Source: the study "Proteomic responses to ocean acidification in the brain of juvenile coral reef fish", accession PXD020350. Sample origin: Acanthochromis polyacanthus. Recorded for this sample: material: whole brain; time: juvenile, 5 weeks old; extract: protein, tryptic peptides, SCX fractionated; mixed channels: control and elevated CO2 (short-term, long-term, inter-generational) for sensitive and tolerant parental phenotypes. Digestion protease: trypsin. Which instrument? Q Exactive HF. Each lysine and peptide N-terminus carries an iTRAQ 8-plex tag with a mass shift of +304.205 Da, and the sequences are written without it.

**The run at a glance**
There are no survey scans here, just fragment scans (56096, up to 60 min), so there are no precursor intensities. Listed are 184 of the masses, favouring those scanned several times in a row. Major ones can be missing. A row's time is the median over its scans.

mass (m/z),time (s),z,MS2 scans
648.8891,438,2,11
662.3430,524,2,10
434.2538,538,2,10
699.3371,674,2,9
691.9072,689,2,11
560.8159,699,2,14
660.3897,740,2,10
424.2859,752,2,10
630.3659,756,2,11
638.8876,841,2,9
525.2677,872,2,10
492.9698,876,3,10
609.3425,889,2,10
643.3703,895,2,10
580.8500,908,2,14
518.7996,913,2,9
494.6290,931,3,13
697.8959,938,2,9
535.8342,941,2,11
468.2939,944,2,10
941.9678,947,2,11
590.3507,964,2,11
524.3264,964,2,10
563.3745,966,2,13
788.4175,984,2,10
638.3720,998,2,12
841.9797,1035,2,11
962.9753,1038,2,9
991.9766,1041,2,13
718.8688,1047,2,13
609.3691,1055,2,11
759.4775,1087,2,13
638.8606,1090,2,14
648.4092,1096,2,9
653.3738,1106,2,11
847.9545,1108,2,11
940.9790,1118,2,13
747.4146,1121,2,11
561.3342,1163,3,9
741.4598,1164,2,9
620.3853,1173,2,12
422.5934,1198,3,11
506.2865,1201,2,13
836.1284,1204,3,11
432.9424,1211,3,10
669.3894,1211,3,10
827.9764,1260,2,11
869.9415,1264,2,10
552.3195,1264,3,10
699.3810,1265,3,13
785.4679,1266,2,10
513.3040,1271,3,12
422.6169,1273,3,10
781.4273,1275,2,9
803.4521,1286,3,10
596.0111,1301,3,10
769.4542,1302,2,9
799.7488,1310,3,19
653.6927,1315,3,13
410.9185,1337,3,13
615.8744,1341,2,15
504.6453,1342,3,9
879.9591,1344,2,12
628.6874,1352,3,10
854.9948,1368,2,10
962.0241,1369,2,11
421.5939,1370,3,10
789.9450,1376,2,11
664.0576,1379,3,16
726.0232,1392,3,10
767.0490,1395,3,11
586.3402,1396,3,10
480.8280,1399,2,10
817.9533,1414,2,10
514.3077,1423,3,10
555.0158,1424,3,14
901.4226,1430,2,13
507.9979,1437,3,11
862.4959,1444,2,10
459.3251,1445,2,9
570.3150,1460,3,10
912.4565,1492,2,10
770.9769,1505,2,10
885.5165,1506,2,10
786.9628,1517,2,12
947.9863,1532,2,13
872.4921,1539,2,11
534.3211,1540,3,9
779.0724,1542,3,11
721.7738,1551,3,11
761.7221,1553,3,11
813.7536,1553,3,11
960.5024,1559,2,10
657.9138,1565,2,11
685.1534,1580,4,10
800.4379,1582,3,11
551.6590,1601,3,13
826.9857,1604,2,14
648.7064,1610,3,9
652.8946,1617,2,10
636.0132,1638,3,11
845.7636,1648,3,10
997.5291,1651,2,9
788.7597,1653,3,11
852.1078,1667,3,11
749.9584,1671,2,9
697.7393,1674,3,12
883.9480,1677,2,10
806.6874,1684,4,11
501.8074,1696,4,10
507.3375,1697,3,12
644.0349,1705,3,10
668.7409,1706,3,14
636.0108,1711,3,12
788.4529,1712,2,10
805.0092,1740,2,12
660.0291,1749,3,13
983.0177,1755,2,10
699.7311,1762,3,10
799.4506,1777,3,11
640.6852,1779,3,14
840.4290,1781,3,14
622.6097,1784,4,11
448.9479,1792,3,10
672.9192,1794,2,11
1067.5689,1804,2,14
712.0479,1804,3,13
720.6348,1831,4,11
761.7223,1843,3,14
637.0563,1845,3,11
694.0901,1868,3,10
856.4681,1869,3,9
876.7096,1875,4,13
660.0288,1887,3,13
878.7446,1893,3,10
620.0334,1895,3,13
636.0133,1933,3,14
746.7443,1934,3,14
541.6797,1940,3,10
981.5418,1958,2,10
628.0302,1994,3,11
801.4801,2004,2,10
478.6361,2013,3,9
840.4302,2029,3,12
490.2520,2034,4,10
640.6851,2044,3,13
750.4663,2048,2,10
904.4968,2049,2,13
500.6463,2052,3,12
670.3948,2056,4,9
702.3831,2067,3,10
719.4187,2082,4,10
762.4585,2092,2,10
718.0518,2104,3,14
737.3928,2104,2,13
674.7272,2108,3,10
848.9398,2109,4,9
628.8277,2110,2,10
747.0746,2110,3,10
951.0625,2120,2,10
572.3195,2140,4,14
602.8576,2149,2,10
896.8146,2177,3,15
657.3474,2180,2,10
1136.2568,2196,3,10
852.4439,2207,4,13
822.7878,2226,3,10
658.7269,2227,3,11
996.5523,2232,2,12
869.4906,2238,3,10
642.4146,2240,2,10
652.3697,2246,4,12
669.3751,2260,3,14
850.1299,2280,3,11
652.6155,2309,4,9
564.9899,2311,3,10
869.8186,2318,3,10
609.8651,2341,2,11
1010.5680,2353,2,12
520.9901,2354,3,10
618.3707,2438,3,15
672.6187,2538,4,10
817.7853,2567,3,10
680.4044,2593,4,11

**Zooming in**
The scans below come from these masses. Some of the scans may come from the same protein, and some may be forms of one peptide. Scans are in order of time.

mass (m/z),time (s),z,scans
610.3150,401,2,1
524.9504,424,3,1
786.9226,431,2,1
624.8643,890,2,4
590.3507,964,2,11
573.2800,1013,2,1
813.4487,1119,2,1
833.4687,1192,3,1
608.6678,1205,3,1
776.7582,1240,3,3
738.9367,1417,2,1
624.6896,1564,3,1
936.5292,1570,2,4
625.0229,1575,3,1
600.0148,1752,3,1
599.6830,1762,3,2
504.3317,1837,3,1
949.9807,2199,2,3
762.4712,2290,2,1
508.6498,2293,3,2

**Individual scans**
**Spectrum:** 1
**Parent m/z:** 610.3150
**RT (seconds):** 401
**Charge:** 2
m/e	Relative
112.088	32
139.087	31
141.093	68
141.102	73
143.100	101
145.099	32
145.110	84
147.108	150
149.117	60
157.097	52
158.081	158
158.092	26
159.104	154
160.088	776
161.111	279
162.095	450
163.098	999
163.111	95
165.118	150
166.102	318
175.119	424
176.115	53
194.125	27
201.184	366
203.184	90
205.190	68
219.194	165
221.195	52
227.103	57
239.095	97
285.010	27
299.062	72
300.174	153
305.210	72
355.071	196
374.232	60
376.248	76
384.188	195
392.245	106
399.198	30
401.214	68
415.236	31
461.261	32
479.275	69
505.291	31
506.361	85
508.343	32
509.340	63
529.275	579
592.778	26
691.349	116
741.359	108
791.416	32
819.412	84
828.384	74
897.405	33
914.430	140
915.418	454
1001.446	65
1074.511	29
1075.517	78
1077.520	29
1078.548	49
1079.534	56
Assigned peaks:
ion	m/z
y1+	175.119
y3+	401.214
y5+	529.275
y7+	741.359
y8+	828.384
b1+	392.245
b2+	479.275
b4+	691.349
b6+	819.412
y1-NH3+	158.092
y3-NH3+	384.188
b2-H2O+	461.261
a6+	791.416
imm(R-NH3)	112.088
cleaved tag	305.210
Matches:
#1 SSPDGAPER - very strong

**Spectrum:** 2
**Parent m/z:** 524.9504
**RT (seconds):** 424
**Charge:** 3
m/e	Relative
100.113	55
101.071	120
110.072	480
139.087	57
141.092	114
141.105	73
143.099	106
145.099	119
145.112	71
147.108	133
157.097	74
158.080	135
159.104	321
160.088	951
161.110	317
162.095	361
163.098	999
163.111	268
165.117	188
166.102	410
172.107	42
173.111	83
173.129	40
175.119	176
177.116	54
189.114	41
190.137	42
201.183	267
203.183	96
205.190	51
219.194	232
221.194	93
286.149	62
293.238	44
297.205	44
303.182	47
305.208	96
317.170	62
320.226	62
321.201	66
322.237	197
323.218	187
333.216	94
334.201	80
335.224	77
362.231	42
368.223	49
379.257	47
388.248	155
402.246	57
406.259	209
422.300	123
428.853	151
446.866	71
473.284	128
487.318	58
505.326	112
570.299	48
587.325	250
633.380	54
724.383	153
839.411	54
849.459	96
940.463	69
Assigned peaks:
ion	m/z
y1+	175.119
y2+	303.182
y3+	402.246
y4+	473.284
y5+	587.325
y6+	724.383
y7+	839.411
y8+	940.463
b1+	406.259
b2+	505.326
b3+	633.380
b5+	849.459
y2-NH3+	286.149
y5-NH3+	570.299
b2-H2O+	487.318
imm(Q)	101.071
imm(H)	110.072
Matches:
#1 TVQTDHNAVQR - very strong

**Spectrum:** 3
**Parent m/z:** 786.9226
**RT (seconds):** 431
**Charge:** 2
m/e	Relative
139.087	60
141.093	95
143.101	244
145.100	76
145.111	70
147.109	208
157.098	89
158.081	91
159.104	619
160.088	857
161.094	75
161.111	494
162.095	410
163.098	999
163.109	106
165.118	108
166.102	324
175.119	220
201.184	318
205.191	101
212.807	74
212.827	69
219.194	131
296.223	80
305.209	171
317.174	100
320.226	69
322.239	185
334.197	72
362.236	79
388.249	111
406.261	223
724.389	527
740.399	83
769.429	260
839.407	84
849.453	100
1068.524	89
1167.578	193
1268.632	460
The same neutral mass as scan 2, in a different charge state and at about the same time. Shared peaks include that scan's b1+, b5+, y1+, y6+ and y7+.
Assigned peaks:
ion	m/z
y1+	175.119
y6+	724.389
y7+	839.407
y9+	1068.524
y10+	1167.578
b1+	406.261
b5+	849.453
Matches:
#1 TVQTDHNAVQR - very strong

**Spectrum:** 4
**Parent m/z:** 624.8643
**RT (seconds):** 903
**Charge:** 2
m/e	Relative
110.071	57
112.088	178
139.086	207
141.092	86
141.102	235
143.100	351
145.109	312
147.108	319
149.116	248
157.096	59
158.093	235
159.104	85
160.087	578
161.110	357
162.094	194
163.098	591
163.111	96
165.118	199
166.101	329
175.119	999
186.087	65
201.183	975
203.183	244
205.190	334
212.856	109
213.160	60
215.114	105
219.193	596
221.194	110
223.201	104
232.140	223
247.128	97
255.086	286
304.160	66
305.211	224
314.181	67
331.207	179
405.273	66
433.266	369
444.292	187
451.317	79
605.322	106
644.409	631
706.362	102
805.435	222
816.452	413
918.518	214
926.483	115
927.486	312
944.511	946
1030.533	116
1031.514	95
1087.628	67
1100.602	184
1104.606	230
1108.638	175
Assigned peaks:
ion	m/z
y1+	175.119
y2+	232.140
y3+	331.207
y4+	444.292
y6+	644.409
y8+	816.452
b1+	433.266
b3+	605.322
b4+	706.362
b5+	805.435
b6+	918.518
y1-NH3+	158.093
y2-NH3+	215.114
y3-NH3+	314.181
a1+	405.273
imm(R-NH3)	112.088
cleaved tag	305.211
Matches:
#1 QGDTVLVGR - very strong

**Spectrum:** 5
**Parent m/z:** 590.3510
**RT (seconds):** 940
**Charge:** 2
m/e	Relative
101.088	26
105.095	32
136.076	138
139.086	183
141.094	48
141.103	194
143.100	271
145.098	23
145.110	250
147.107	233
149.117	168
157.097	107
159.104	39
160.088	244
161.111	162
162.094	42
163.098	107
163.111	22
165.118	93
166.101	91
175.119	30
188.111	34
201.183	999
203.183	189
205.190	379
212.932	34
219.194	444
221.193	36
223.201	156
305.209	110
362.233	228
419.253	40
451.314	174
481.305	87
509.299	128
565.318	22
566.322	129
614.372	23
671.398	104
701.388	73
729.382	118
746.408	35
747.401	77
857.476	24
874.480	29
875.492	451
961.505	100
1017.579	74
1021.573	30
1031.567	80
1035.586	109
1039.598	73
Assigned peaks: no assignments
Matches: no peptide assigned

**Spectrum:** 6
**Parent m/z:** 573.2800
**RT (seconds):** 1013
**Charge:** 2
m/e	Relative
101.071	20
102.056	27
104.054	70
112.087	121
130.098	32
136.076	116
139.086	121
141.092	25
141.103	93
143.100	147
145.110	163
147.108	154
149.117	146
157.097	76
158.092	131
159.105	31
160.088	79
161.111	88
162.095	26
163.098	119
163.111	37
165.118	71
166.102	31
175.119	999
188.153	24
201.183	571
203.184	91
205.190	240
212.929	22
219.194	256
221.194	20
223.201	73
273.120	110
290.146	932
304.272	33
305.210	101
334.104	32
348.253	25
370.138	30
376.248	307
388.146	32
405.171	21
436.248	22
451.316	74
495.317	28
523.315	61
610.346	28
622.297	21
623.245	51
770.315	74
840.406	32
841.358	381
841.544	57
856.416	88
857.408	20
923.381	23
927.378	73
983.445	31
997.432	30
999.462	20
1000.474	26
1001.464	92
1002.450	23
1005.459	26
Assigned peaks:
ion	m/z
y1+	175.119
y2+	290.146
y3+	405.171
y5+	623.245
y6+	770.315
b1+	376.248
b2+	523.315
b3+	610.346
b5+	856.416
y1-NH3+	158.092
y2-NH3+	273.120
y3-NH3+	388.146
a1+	348.253
a2+	495.317
internal SMD	334.104
imm(M)	104.054
imm(R-NH3)	112.087
cleaved tag	305.210
Matches:
#1 AFSMDDR - very strong

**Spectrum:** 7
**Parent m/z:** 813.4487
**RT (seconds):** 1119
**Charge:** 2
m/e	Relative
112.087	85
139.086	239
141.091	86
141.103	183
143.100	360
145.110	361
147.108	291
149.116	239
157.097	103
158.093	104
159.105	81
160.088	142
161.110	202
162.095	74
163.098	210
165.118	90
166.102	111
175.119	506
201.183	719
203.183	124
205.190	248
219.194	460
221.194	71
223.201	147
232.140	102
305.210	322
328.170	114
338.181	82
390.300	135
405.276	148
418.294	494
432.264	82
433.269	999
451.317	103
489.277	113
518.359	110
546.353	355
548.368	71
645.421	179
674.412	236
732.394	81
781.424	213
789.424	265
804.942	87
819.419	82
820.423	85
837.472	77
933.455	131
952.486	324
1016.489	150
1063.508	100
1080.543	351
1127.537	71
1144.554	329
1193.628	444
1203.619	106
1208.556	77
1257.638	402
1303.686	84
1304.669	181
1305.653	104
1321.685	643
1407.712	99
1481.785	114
Assigned peaks:
ion	m/z
y1+	175.119
y2+	232.140
y5+	489.277
y8+	732.394
y9+	789.424
y10+	952.486
y11+	1080.543
y12+	1193.628
b1+	433.269
b2+	546.353
b3+	674.412
b4+	837.472
y1-NH3+	158.093
y11-NH3+	1063.508
a1+	405.276
a2+	518.359
parent-NH3++	804.942
imm(R-NH3)	112.087
cleaved tag	305.210
Matches:
#1 QLQYGGSVGTVGR - very strong

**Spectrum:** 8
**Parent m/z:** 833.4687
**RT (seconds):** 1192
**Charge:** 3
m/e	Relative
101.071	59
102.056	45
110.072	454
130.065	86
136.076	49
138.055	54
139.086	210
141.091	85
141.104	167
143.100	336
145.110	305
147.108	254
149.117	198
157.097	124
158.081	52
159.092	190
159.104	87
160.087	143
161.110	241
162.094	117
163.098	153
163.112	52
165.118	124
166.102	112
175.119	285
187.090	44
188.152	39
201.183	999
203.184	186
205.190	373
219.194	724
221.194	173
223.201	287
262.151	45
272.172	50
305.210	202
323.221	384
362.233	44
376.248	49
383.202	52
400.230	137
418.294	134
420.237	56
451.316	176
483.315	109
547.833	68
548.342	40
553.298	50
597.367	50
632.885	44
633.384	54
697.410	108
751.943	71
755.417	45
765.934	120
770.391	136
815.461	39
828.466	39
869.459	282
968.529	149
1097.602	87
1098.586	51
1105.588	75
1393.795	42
Assigned peaks:
ion	m/z
y1+	175.119
y4+	400.230
y7+	770.391
y8+	869.459
y9+	968.529
y10+	1105.588
y10++	553.298
b1+	418.294
b3++	483.315
b4++	547.833
b5++	597.367
b6++	632.885
b7+	1393.795
b7++	697.410
b8++	765.934
b9++	815.461
y4-NH3+	383.202
imm(Q)	101.071
imm(E)	102.056
imm(H)	110.072
cleaved tag	305.210
b6++ 13C	633.384
Matches:
#1 LKDEVAEHVVNQQPGAR - very strong

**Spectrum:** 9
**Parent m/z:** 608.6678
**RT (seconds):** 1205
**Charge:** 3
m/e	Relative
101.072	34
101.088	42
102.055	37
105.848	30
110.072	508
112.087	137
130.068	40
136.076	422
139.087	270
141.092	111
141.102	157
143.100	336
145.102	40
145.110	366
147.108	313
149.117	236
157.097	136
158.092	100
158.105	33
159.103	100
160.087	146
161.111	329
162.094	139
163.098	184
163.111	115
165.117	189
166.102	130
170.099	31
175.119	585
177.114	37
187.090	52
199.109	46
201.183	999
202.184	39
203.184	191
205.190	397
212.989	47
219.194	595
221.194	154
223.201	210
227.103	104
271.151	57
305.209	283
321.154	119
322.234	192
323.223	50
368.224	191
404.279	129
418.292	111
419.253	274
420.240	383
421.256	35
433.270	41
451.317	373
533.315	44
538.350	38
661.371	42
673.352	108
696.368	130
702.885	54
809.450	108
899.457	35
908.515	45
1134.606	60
Assigned peaks:
ion	m/z
y1+	175.119
y6+	696.368
y7+	809.450
y8+	908.515
y10+	1134.606
y13++	702.885
b1+	420.240
y1-NH3+	158.092
y2-NH3+	321.154
b4-NH3+	673.352
b6-NH3+	899.457
imm(E)	102.055
imm(R-NH3)	112.087
imm(Y)	136.076
Matches:
#1 DGGRPEVLSSALYR - strong

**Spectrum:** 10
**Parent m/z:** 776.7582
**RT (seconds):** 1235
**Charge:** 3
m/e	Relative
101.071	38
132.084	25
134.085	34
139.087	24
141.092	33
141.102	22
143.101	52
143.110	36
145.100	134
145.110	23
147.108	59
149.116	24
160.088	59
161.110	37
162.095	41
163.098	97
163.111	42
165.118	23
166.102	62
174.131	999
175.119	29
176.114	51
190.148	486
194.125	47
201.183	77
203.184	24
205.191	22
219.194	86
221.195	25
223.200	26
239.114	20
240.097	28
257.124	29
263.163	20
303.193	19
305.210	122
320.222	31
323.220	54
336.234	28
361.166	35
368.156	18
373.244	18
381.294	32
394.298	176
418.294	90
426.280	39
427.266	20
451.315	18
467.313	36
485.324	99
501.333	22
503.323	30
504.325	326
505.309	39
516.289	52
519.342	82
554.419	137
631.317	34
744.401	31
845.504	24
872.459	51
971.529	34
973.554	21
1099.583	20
Assigned peaks:
ion	m/z
y1+	175.119
y5+	516.289
y6+	631.317
y7+	744.401
y8+	872.459
y9+	971.529
y10+	1099.583
b1+	418.294
b2+	519.342
b5+	845.504
b6+	973.554
b2-H2O+	501.333
imm(Q)	101.071
cleaved tag	305.210
Matches:
#1 ITPTQQQQQVQLDAQAAR - strong

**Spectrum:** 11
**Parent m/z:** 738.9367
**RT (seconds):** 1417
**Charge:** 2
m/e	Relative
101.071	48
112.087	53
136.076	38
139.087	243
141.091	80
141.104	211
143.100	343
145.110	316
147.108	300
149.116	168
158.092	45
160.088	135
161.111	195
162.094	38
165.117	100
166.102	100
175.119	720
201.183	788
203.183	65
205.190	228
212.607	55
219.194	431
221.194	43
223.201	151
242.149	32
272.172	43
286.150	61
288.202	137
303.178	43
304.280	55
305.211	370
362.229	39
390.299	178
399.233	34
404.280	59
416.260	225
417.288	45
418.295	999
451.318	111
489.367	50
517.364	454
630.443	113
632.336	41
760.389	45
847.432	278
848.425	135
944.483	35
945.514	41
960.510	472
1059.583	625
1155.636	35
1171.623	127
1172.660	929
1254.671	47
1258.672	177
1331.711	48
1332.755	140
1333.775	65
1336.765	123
Assigned peaks:
ion	m/z
y1+	175.119
y2+	303.178
y3+	416.260
y5+	632.336
y6+	760.389
y7+	847.432
y8+	960.510
y9+	1059.583
b1+	418.295
b2+	517.364
b3+	630.443
y1-NH3+	158.092
y2-NH3+	286.150
y3-NH3+	399.233
a1+	390.299
a2+	489.367
imm(Q)	101.071
imm(R-NH3)	112.087
cleaved tag	305.211
Matches:
#1 LVLSQSELQR - very strong

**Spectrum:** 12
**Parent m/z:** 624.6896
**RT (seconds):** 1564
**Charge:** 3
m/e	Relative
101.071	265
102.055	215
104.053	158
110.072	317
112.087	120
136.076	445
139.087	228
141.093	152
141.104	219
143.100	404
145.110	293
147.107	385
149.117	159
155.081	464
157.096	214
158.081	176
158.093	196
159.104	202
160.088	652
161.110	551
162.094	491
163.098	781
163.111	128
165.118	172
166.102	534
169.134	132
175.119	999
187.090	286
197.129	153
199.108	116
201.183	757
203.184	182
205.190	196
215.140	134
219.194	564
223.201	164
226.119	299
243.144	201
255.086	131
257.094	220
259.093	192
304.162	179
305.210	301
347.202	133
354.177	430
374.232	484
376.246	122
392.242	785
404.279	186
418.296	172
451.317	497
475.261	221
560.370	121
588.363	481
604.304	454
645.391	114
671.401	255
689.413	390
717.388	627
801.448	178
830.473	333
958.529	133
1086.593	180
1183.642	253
Assigned peaks:
ion	m/z
y1+	175.119
y3+	347.202
y4+	475.261
y5+	604.304
y6+	717.388
y7+	830.473
y8+	958.529
y10+	1086.593
y11+	1183.642
b1+	392.242
b3+	588.363
b4+	689.413
y1-NH3+	158.093
b4-H2O+	671.401
a3+	560.370
internal PGA	226.119
internal PGAQ	354.177
imm(Q)	101.071
imm(E)	102.055
imm(R-NH3)	112.087
cleaved tag	305.210
Matches:
#1 SPVTPGAQLLEQTAR - very strong

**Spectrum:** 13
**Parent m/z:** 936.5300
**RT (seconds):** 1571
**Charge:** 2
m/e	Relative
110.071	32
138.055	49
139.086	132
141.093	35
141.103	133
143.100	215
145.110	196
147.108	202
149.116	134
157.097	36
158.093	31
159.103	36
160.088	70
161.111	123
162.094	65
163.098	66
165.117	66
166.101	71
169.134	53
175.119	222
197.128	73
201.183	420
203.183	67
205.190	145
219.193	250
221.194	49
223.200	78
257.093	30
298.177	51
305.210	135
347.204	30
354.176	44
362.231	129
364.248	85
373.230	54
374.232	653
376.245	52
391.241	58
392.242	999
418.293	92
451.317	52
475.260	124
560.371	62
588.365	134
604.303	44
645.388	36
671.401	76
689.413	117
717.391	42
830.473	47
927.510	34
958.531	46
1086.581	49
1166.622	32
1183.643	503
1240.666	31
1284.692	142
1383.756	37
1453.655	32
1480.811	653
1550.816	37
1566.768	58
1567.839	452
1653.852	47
Same neutral mass as scan 12, at another charge and at about the same time. The peaks in common include scan 12's y3+, y4+, y5+, y6+, y7+, y8+, y10+ and y11+.
Assigned peaks:
ion	m/z
y1+	175.119
y3+	347.204
y4+	475.260
y5+	604.303
y6+	717.391
y7+	830.473
y8+	958.531
y10+	1086.581
y11+	1183.643
y12+	1284.692
y13+	1383.756
y14+	1480.811
b1+	392.242
b3+	588.365
b4+	689.413
y1-NH3+	158.093
y11-NH3+	1166.622
b4-H2O+	671.401
a1+	364.248
a3+	560.371
internal PV-CO	169.134
internal PV	197.128
internal PVT	298.177
internal PGAQ	354.176
cleaved tag	305.210
Matches:
#1 SPVTPGAQLLEQTAR - very strong

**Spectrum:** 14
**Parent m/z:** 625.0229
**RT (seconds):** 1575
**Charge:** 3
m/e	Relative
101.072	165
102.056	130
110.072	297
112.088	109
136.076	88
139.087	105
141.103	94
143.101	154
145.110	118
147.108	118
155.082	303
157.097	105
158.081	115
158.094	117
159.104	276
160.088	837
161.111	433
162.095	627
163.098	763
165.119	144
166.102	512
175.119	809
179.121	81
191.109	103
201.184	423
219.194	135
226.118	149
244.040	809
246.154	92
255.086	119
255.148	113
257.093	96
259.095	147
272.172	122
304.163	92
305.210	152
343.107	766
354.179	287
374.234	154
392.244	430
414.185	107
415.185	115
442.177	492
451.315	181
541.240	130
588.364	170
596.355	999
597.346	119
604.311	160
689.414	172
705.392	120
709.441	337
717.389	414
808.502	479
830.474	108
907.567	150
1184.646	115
Assigned peaks:
ion	m/z
y1+	175.119
y2+	246.154
y5+	604.311
y6+	717.389
y7+	830.474
b1+	392.244
b3+	588.364
b4+	689.414
y1-NH3+	158.094
imm(Q)	101.072
imm(E)	102.056
imm(R-NH3)	112.088
cleaved tag	305.210
Matches:
#1 SPVTPGAQLLEQTAR isolated at M+1 - very strong

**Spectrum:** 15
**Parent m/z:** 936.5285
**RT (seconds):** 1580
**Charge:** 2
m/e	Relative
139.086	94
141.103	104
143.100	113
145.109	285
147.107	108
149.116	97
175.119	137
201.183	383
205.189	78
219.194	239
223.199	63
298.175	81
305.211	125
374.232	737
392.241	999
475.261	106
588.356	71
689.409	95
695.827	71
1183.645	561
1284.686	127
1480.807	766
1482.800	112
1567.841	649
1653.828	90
The same precursor as scan 13 and at about the same time. Shared peaks include that scan's b1+, b3+, b4+, y1+, y4+, y11+, y12+ and y14+.
Assigned peaks:
ion	m/z
y1+	175.119
y4+	475.261
y11+	1183.645
y12+	1284.686
y14+	1480.807
b1+	392.241
b3+	588.356
b4+	689.409
internal PVT	298.175
cleaved tag	305.211
Matches:
#1 SPVTPGAQLLEQTAR - strong

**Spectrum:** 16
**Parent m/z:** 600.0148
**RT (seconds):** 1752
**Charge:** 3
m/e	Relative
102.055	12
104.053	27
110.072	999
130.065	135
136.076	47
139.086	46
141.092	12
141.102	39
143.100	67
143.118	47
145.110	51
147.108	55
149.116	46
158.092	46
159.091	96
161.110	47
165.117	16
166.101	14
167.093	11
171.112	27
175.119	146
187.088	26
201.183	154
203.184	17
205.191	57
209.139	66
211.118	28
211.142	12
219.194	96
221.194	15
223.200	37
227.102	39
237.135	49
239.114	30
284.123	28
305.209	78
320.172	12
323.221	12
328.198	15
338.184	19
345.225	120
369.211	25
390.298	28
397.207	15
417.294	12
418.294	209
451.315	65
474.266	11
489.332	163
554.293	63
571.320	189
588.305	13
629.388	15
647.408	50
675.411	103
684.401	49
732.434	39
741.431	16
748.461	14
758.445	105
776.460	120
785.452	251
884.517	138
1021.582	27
Assigned peaks:
ion	m/z
y1+	175.119
y3+	345.225
y4+	474.266
y5+	571.320
y6+	684.401
y7+	785.452
y8+	884.517
y9+	1021.582
b1+	418.294
b2+	489.332
b3+	675.411
b4+	776.460
y1-NH3+	158.092
y3-NH3+	328.198
y5-NH3+	554.293
b4-H2O+	758.445
a1+	390.298
a3+	647.408
a4+	748.461
internal GL-CO	143.118
internal GL	171.112
internal HV-CO	209.139
internal TH-CO	211.118
internal IP	211.142
internal PE	227.102
internal HV	237.135
internal TH	239.114
internal PEG	284.123
internal THV-H2O	320.172
internal THV	338.184
internal IPEG	397.207
imm(E)	102.055
imm(H)	110.072
imm(W)	159.091
cleaved tag	305.209
Matches:
#1 IAWTHVTIPEGLR isolated at M+1 - very strong

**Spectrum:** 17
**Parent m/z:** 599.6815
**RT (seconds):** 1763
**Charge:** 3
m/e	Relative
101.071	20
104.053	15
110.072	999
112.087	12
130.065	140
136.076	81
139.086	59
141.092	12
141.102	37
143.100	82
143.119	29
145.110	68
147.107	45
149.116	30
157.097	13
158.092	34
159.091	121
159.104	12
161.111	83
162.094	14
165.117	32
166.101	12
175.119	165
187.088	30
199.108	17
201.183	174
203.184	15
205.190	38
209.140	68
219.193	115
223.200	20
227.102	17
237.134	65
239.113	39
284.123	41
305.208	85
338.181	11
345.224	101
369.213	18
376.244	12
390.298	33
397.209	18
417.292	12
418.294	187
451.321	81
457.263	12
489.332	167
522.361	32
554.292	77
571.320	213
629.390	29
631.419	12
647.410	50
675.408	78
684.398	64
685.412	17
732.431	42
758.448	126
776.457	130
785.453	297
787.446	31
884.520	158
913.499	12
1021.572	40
Assigned peaks:
ion	m/z
y1+	175.119
y3+	345.224
y5+	571.320
y6+	684.398
y7+	785.453
y8+	884.520
y9+	1021.572
b1+	418.294
b2+	489.332
b3+	675.408
b4+	776.457
b5++	457.263
y1-NH3+	158.092
y5-NH3+	554.292
b4-H2O+	758.448
a1+	390.298
a3+	647.410
internal PE-CO	199.108
internal HV-CO	209.140
internal PE	227.102
internal HV	237.134
internal TH	239.113
internal PEG	284.123
internal THV	338.181
internal IPEG	397.209
imm(H)	110.072
imm(R-NH3)	112.087
imm(W)	159.091
Matches:
#1 IAWTHVTIPEGLR - very strong

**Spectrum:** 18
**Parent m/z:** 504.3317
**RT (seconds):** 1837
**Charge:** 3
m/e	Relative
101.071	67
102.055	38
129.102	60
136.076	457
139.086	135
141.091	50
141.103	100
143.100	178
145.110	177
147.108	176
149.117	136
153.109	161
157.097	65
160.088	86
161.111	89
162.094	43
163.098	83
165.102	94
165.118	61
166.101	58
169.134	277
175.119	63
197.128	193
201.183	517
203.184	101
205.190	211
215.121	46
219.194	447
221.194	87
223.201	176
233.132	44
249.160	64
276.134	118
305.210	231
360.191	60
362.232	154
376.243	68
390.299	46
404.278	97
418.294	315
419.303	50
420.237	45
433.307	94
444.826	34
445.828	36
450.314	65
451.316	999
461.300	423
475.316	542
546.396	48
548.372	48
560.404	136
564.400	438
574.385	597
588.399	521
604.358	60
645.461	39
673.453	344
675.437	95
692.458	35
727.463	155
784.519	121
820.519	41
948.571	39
Assigned peaks:
ion	m/z
y1+	451.316
y2+	564.400
y3+	727.463
b1+	418.294
b2+	475.316
b3+	588.399
b5+	784.519
y1-H2O+	433.307
a1+	390.299
a3+	560.404
internal PVY	360.191
imm(Y)	136.076
cleaved tag	305.210
Matches:
#1 LGIPVYLK - very strong

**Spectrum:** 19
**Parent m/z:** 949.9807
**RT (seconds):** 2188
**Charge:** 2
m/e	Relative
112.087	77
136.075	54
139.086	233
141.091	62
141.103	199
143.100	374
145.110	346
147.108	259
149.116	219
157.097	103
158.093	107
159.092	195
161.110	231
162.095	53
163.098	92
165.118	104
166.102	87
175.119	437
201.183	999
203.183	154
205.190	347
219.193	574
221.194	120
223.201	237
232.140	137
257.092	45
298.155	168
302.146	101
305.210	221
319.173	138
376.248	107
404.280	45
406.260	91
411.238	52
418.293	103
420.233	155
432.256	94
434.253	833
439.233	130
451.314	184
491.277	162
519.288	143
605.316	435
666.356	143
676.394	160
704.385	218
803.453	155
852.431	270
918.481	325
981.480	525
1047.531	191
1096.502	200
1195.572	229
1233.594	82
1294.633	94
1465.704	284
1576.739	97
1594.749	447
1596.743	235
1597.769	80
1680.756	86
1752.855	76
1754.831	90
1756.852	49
Assigned peaks:
ion	m/z
y1+	175.119
y2+	232.140
y3+	319.173
y4+	432.256
y5+	519.288
y6+	666.356
y7+	852.431
y8+	981.480
y9+	1096.502
y10+	1195.572
y11+	1294.633
y13+	1465.704
b1+	434.253
b2+	491.277
b3+	605.316
b4+	704.385
b5+	803.453
b6+	918.481
b7+	1047.531
b8+	1233.594
y1-NH3+	158.093
y3-NH3+	302.146
a1+	406.260
a4+	676.394
imm(R-NH3)	112.087
imm(W)	159.092
cleaved tag	305.210
Matches:
#1 EGNVVDEWFSLSGR - very strong

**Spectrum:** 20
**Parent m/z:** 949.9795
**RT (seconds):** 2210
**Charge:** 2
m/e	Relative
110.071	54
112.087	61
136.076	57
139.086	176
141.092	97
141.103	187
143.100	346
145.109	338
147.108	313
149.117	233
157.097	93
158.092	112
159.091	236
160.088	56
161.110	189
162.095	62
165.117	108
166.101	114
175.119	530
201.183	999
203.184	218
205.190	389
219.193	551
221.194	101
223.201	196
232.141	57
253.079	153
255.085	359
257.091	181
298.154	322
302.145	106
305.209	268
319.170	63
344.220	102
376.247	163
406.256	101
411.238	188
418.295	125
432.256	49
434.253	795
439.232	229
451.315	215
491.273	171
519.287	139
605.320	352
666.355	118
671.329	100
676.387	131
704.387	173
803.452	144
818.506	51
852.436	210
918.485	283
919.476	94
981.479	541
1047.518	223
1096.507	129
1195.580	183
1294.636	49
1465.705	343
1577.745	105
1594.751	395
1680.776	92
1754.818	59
Same precursor as scan 19 and at about the same time. The peaks in common include scan 19's y5+, y6+, y7+, y8+, y9+, y10+, y11+ and y13+.
Assigned peaks:
ion	m/z
y1+	175.119
y2+	232.141
y3+	319.170
y4+	432.256
y5+	519.287
y6+	666.355
y7+	852.436
y8+	981.479
y9+	1096.507
y10+	1195.580
y11+	1294.636
y13+	1465.705
b1+	434.253
b2+	491.273
b3+	605.320
b4+	704.387
b5+	803.452
b6+	918.485
b7+	1047.518
y1-NH3+	158.092
y3-NH3+	302.145
a1+	406.256
imm(R-NH3)	112.087
imm(W)	159.091
Matches:
#1 EGNVVDEWFSLSGR - very strong

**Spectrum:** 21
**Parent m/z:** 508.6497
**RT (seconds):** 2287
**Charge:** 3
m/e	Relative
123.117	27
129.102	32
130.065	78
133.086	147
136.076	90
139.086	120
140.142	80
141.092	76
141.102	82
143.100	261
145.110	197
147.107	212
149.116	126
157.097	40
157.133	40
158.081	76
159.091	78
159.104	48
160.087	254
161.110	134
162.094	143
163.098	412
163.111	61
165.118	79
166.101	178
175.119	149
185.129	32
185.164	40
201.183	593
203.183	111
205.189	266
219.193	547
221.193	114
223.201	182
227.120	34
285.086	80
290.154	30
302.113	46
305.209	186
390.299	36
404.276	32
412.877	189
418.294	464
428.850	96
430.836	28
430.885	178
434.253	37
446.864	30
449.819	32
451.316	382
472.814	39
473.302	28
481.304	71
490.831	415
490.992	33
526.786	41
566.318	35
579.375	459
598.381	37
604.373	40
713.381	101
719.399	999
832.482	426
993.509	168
Assigned peaks:
ion	m/z
y1+	451.316
y3+	579.375
b1+	418.294
b2+	604.373
b3+	719.399
b4+	832.482
a1+	390.299
imm(W)	159.091
cleaved tag	305.209
Matches:
#1 LWDLIAGK - strong

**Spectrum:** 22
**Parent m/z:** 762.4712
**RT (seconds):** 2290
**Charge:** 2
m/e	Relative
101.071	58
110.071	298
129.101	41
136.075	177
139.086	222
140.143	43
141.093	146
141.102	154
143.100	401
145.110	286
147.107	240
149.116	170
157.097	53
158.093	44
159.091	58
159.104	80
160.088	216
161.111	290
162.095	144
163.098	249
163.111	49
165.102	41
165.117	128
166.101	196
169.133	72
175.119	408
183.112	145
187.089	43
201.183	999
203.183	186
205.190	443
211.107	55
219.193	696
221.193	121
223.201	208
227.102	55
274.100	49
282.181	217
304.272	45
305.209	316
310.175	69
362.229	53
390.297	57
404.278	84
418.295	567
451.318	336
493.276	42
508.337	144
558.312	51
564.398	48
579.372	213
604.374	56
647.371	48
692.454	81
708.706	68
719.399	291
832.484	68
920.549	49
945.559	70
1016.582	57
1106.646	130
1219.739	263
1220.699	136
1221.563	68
Same neutral mass as scan 21, in a different charge state and at about the same time. Shared peaks include that scan's b1+, b2+, b3+, b4+, y1+ and y3+.
Assigned peaks:
ion	m/z
y1+	451.318
y2+	508.337
y3+	579.372
y4+	692.454
y7+	1106.646
b1+	418.295
b2+	604.374
b3+	719.399
b4+	832.484
b5+	945.559
a1+	390.297
imm(W)	159.091
cleaved tag	305.209
Matches:
#1 LWDLIAGK - very strong

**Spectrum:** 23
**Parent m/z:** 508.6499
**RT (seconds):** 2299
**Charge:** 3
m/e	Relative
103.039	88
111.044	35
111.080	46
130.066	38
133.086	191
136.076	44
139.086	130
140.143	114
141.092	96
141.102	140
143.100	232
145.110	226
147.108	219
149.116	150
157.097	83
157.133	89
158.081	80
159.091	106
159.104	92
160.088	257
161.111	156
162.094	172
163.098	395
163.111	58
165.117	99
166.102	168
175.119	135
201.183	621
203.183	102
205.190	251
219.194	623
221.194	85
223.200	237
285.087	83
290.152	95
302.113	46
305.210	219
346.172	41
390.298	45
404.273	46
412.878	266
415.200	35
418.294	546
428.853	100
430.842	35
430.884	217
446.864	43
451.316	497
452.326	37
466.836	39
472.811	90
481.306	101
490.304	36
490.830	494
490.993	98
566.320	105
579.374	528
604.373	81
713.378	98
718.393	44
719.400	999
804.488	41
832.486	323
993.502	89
Same neutral mass as scan 22, at another charge and at about the same time. Shared peaks include scan 22's b1+, b2+, b3+, b4+, y1+ and y3+.
Assigned peaks:
ion	m/z
y1+	451.316
y3+	579.374
b1+	418.294
b2+	604.373
b3+	719.400
b4+	832.486
a1+	390.298
a4+	804.488
imm(W)	159.091
cleaved tag	305.210
Matches:
#1 LWDLIAGK - very strong

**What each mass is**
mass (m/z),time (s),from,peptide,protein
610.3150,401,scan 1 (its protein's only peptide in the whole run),SSPDGAPER,"D-2-hydroxyglutarate dehydrogenase, mitochondrial (A0A3Q1FRX2) (rests on one peptide)"
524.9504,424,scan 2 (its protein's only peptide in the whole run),TVQTDHNAVQR,AP-1 complex subunit gamma (A0A3Q1EYU7) (rests on one peptide)
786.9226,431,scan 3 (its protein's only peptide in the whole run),TVQTDHNAVQR,AP-1 complex subunit gamma (A0A3Q1EYU7) (rests on one peptide)
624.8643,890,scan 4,QGDTVLVGR,Dynactin subunit 1 (A0A3Q1G6G9)
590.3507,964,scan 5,not assigned,-
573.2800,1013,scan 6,AFSMDDR,Toll interacting protein (A0A3Q1G412)
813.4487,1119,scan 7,QLQYGGSVGTVGR,Toll interacting protein (A0A3Q1G412)
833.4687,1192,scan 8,LKDEVAEHVVNQQPGAR,Dynactin subunit 1 (A0A3Q1G6G9)
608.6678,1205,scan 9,DGGRPEVLSSALYR,Dynactin subunit 1 (A0A3Q1G6G9)
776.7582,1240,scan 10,ITPTQQQQQVQLDAQAAR,Toll interacting protein (A0A3Q1G412)
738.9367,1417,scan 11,LVLSQSELQR,Dynactin subunit 1 (A0A3Q1G6G9)
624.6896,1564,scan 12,SPVTPGAQLLEQTAR,Dynactin subunit 1 (A0A3Q1G6G9)
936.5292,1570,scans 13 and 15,SPVTPGAQLLEQTAR,Dynactin subunit 1 (A0A3Q1G6G9)
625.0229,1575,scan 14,SPVTPGAQLLEQTAR isolated at M+1,Dynactin subunit 1 (A0A3Q1G6G9)
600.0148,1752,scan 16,IAWTHVTIPEGLR isolated at M+1,Toll interacting protein (A0A3Q1G412)
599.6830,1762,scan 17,IAWTHVTIPEGLR,Toll interacting protein (A0A3Q1G412)
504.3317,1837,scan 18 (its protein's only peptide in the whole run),LGIPVYLK,L-serine ammonia-lyase (A0A3Q1GF65) (rests on one peptide)
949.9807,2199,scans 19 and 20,EGNVVDEWFSLSGR,Toll interacting protein (A0A3Q1G412)
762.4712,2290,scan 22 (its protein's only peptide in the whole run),LWDLIAGK,Pleiotropic regulator 1 (A0A3Q1EJW3) (rests on one peptide)
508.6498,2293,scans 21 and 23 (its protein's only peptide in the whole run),LWDLIAGK,Pleiotropic regulator 1 (A0A3Q1EJW3) (rests on one peptide)

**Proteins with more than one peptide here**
- Scans 4, 8, 9, 11, 12, 13, 14 and 15: 5 peptides of Dynactin subunit 1 (A0A3Q1G6G9). These scans cover residues 1132-1145, 1170-1184, 1195-1211, 1232-1240 and 1255-1264 of its 1271 residues.
- Scans 6, 7, 10, 16, 17, 19 and 20: 5 peptides of Toll interacting protein (A0A3Q1G412). These scans cover residues 24-54 and 124-157 of its 260 residues.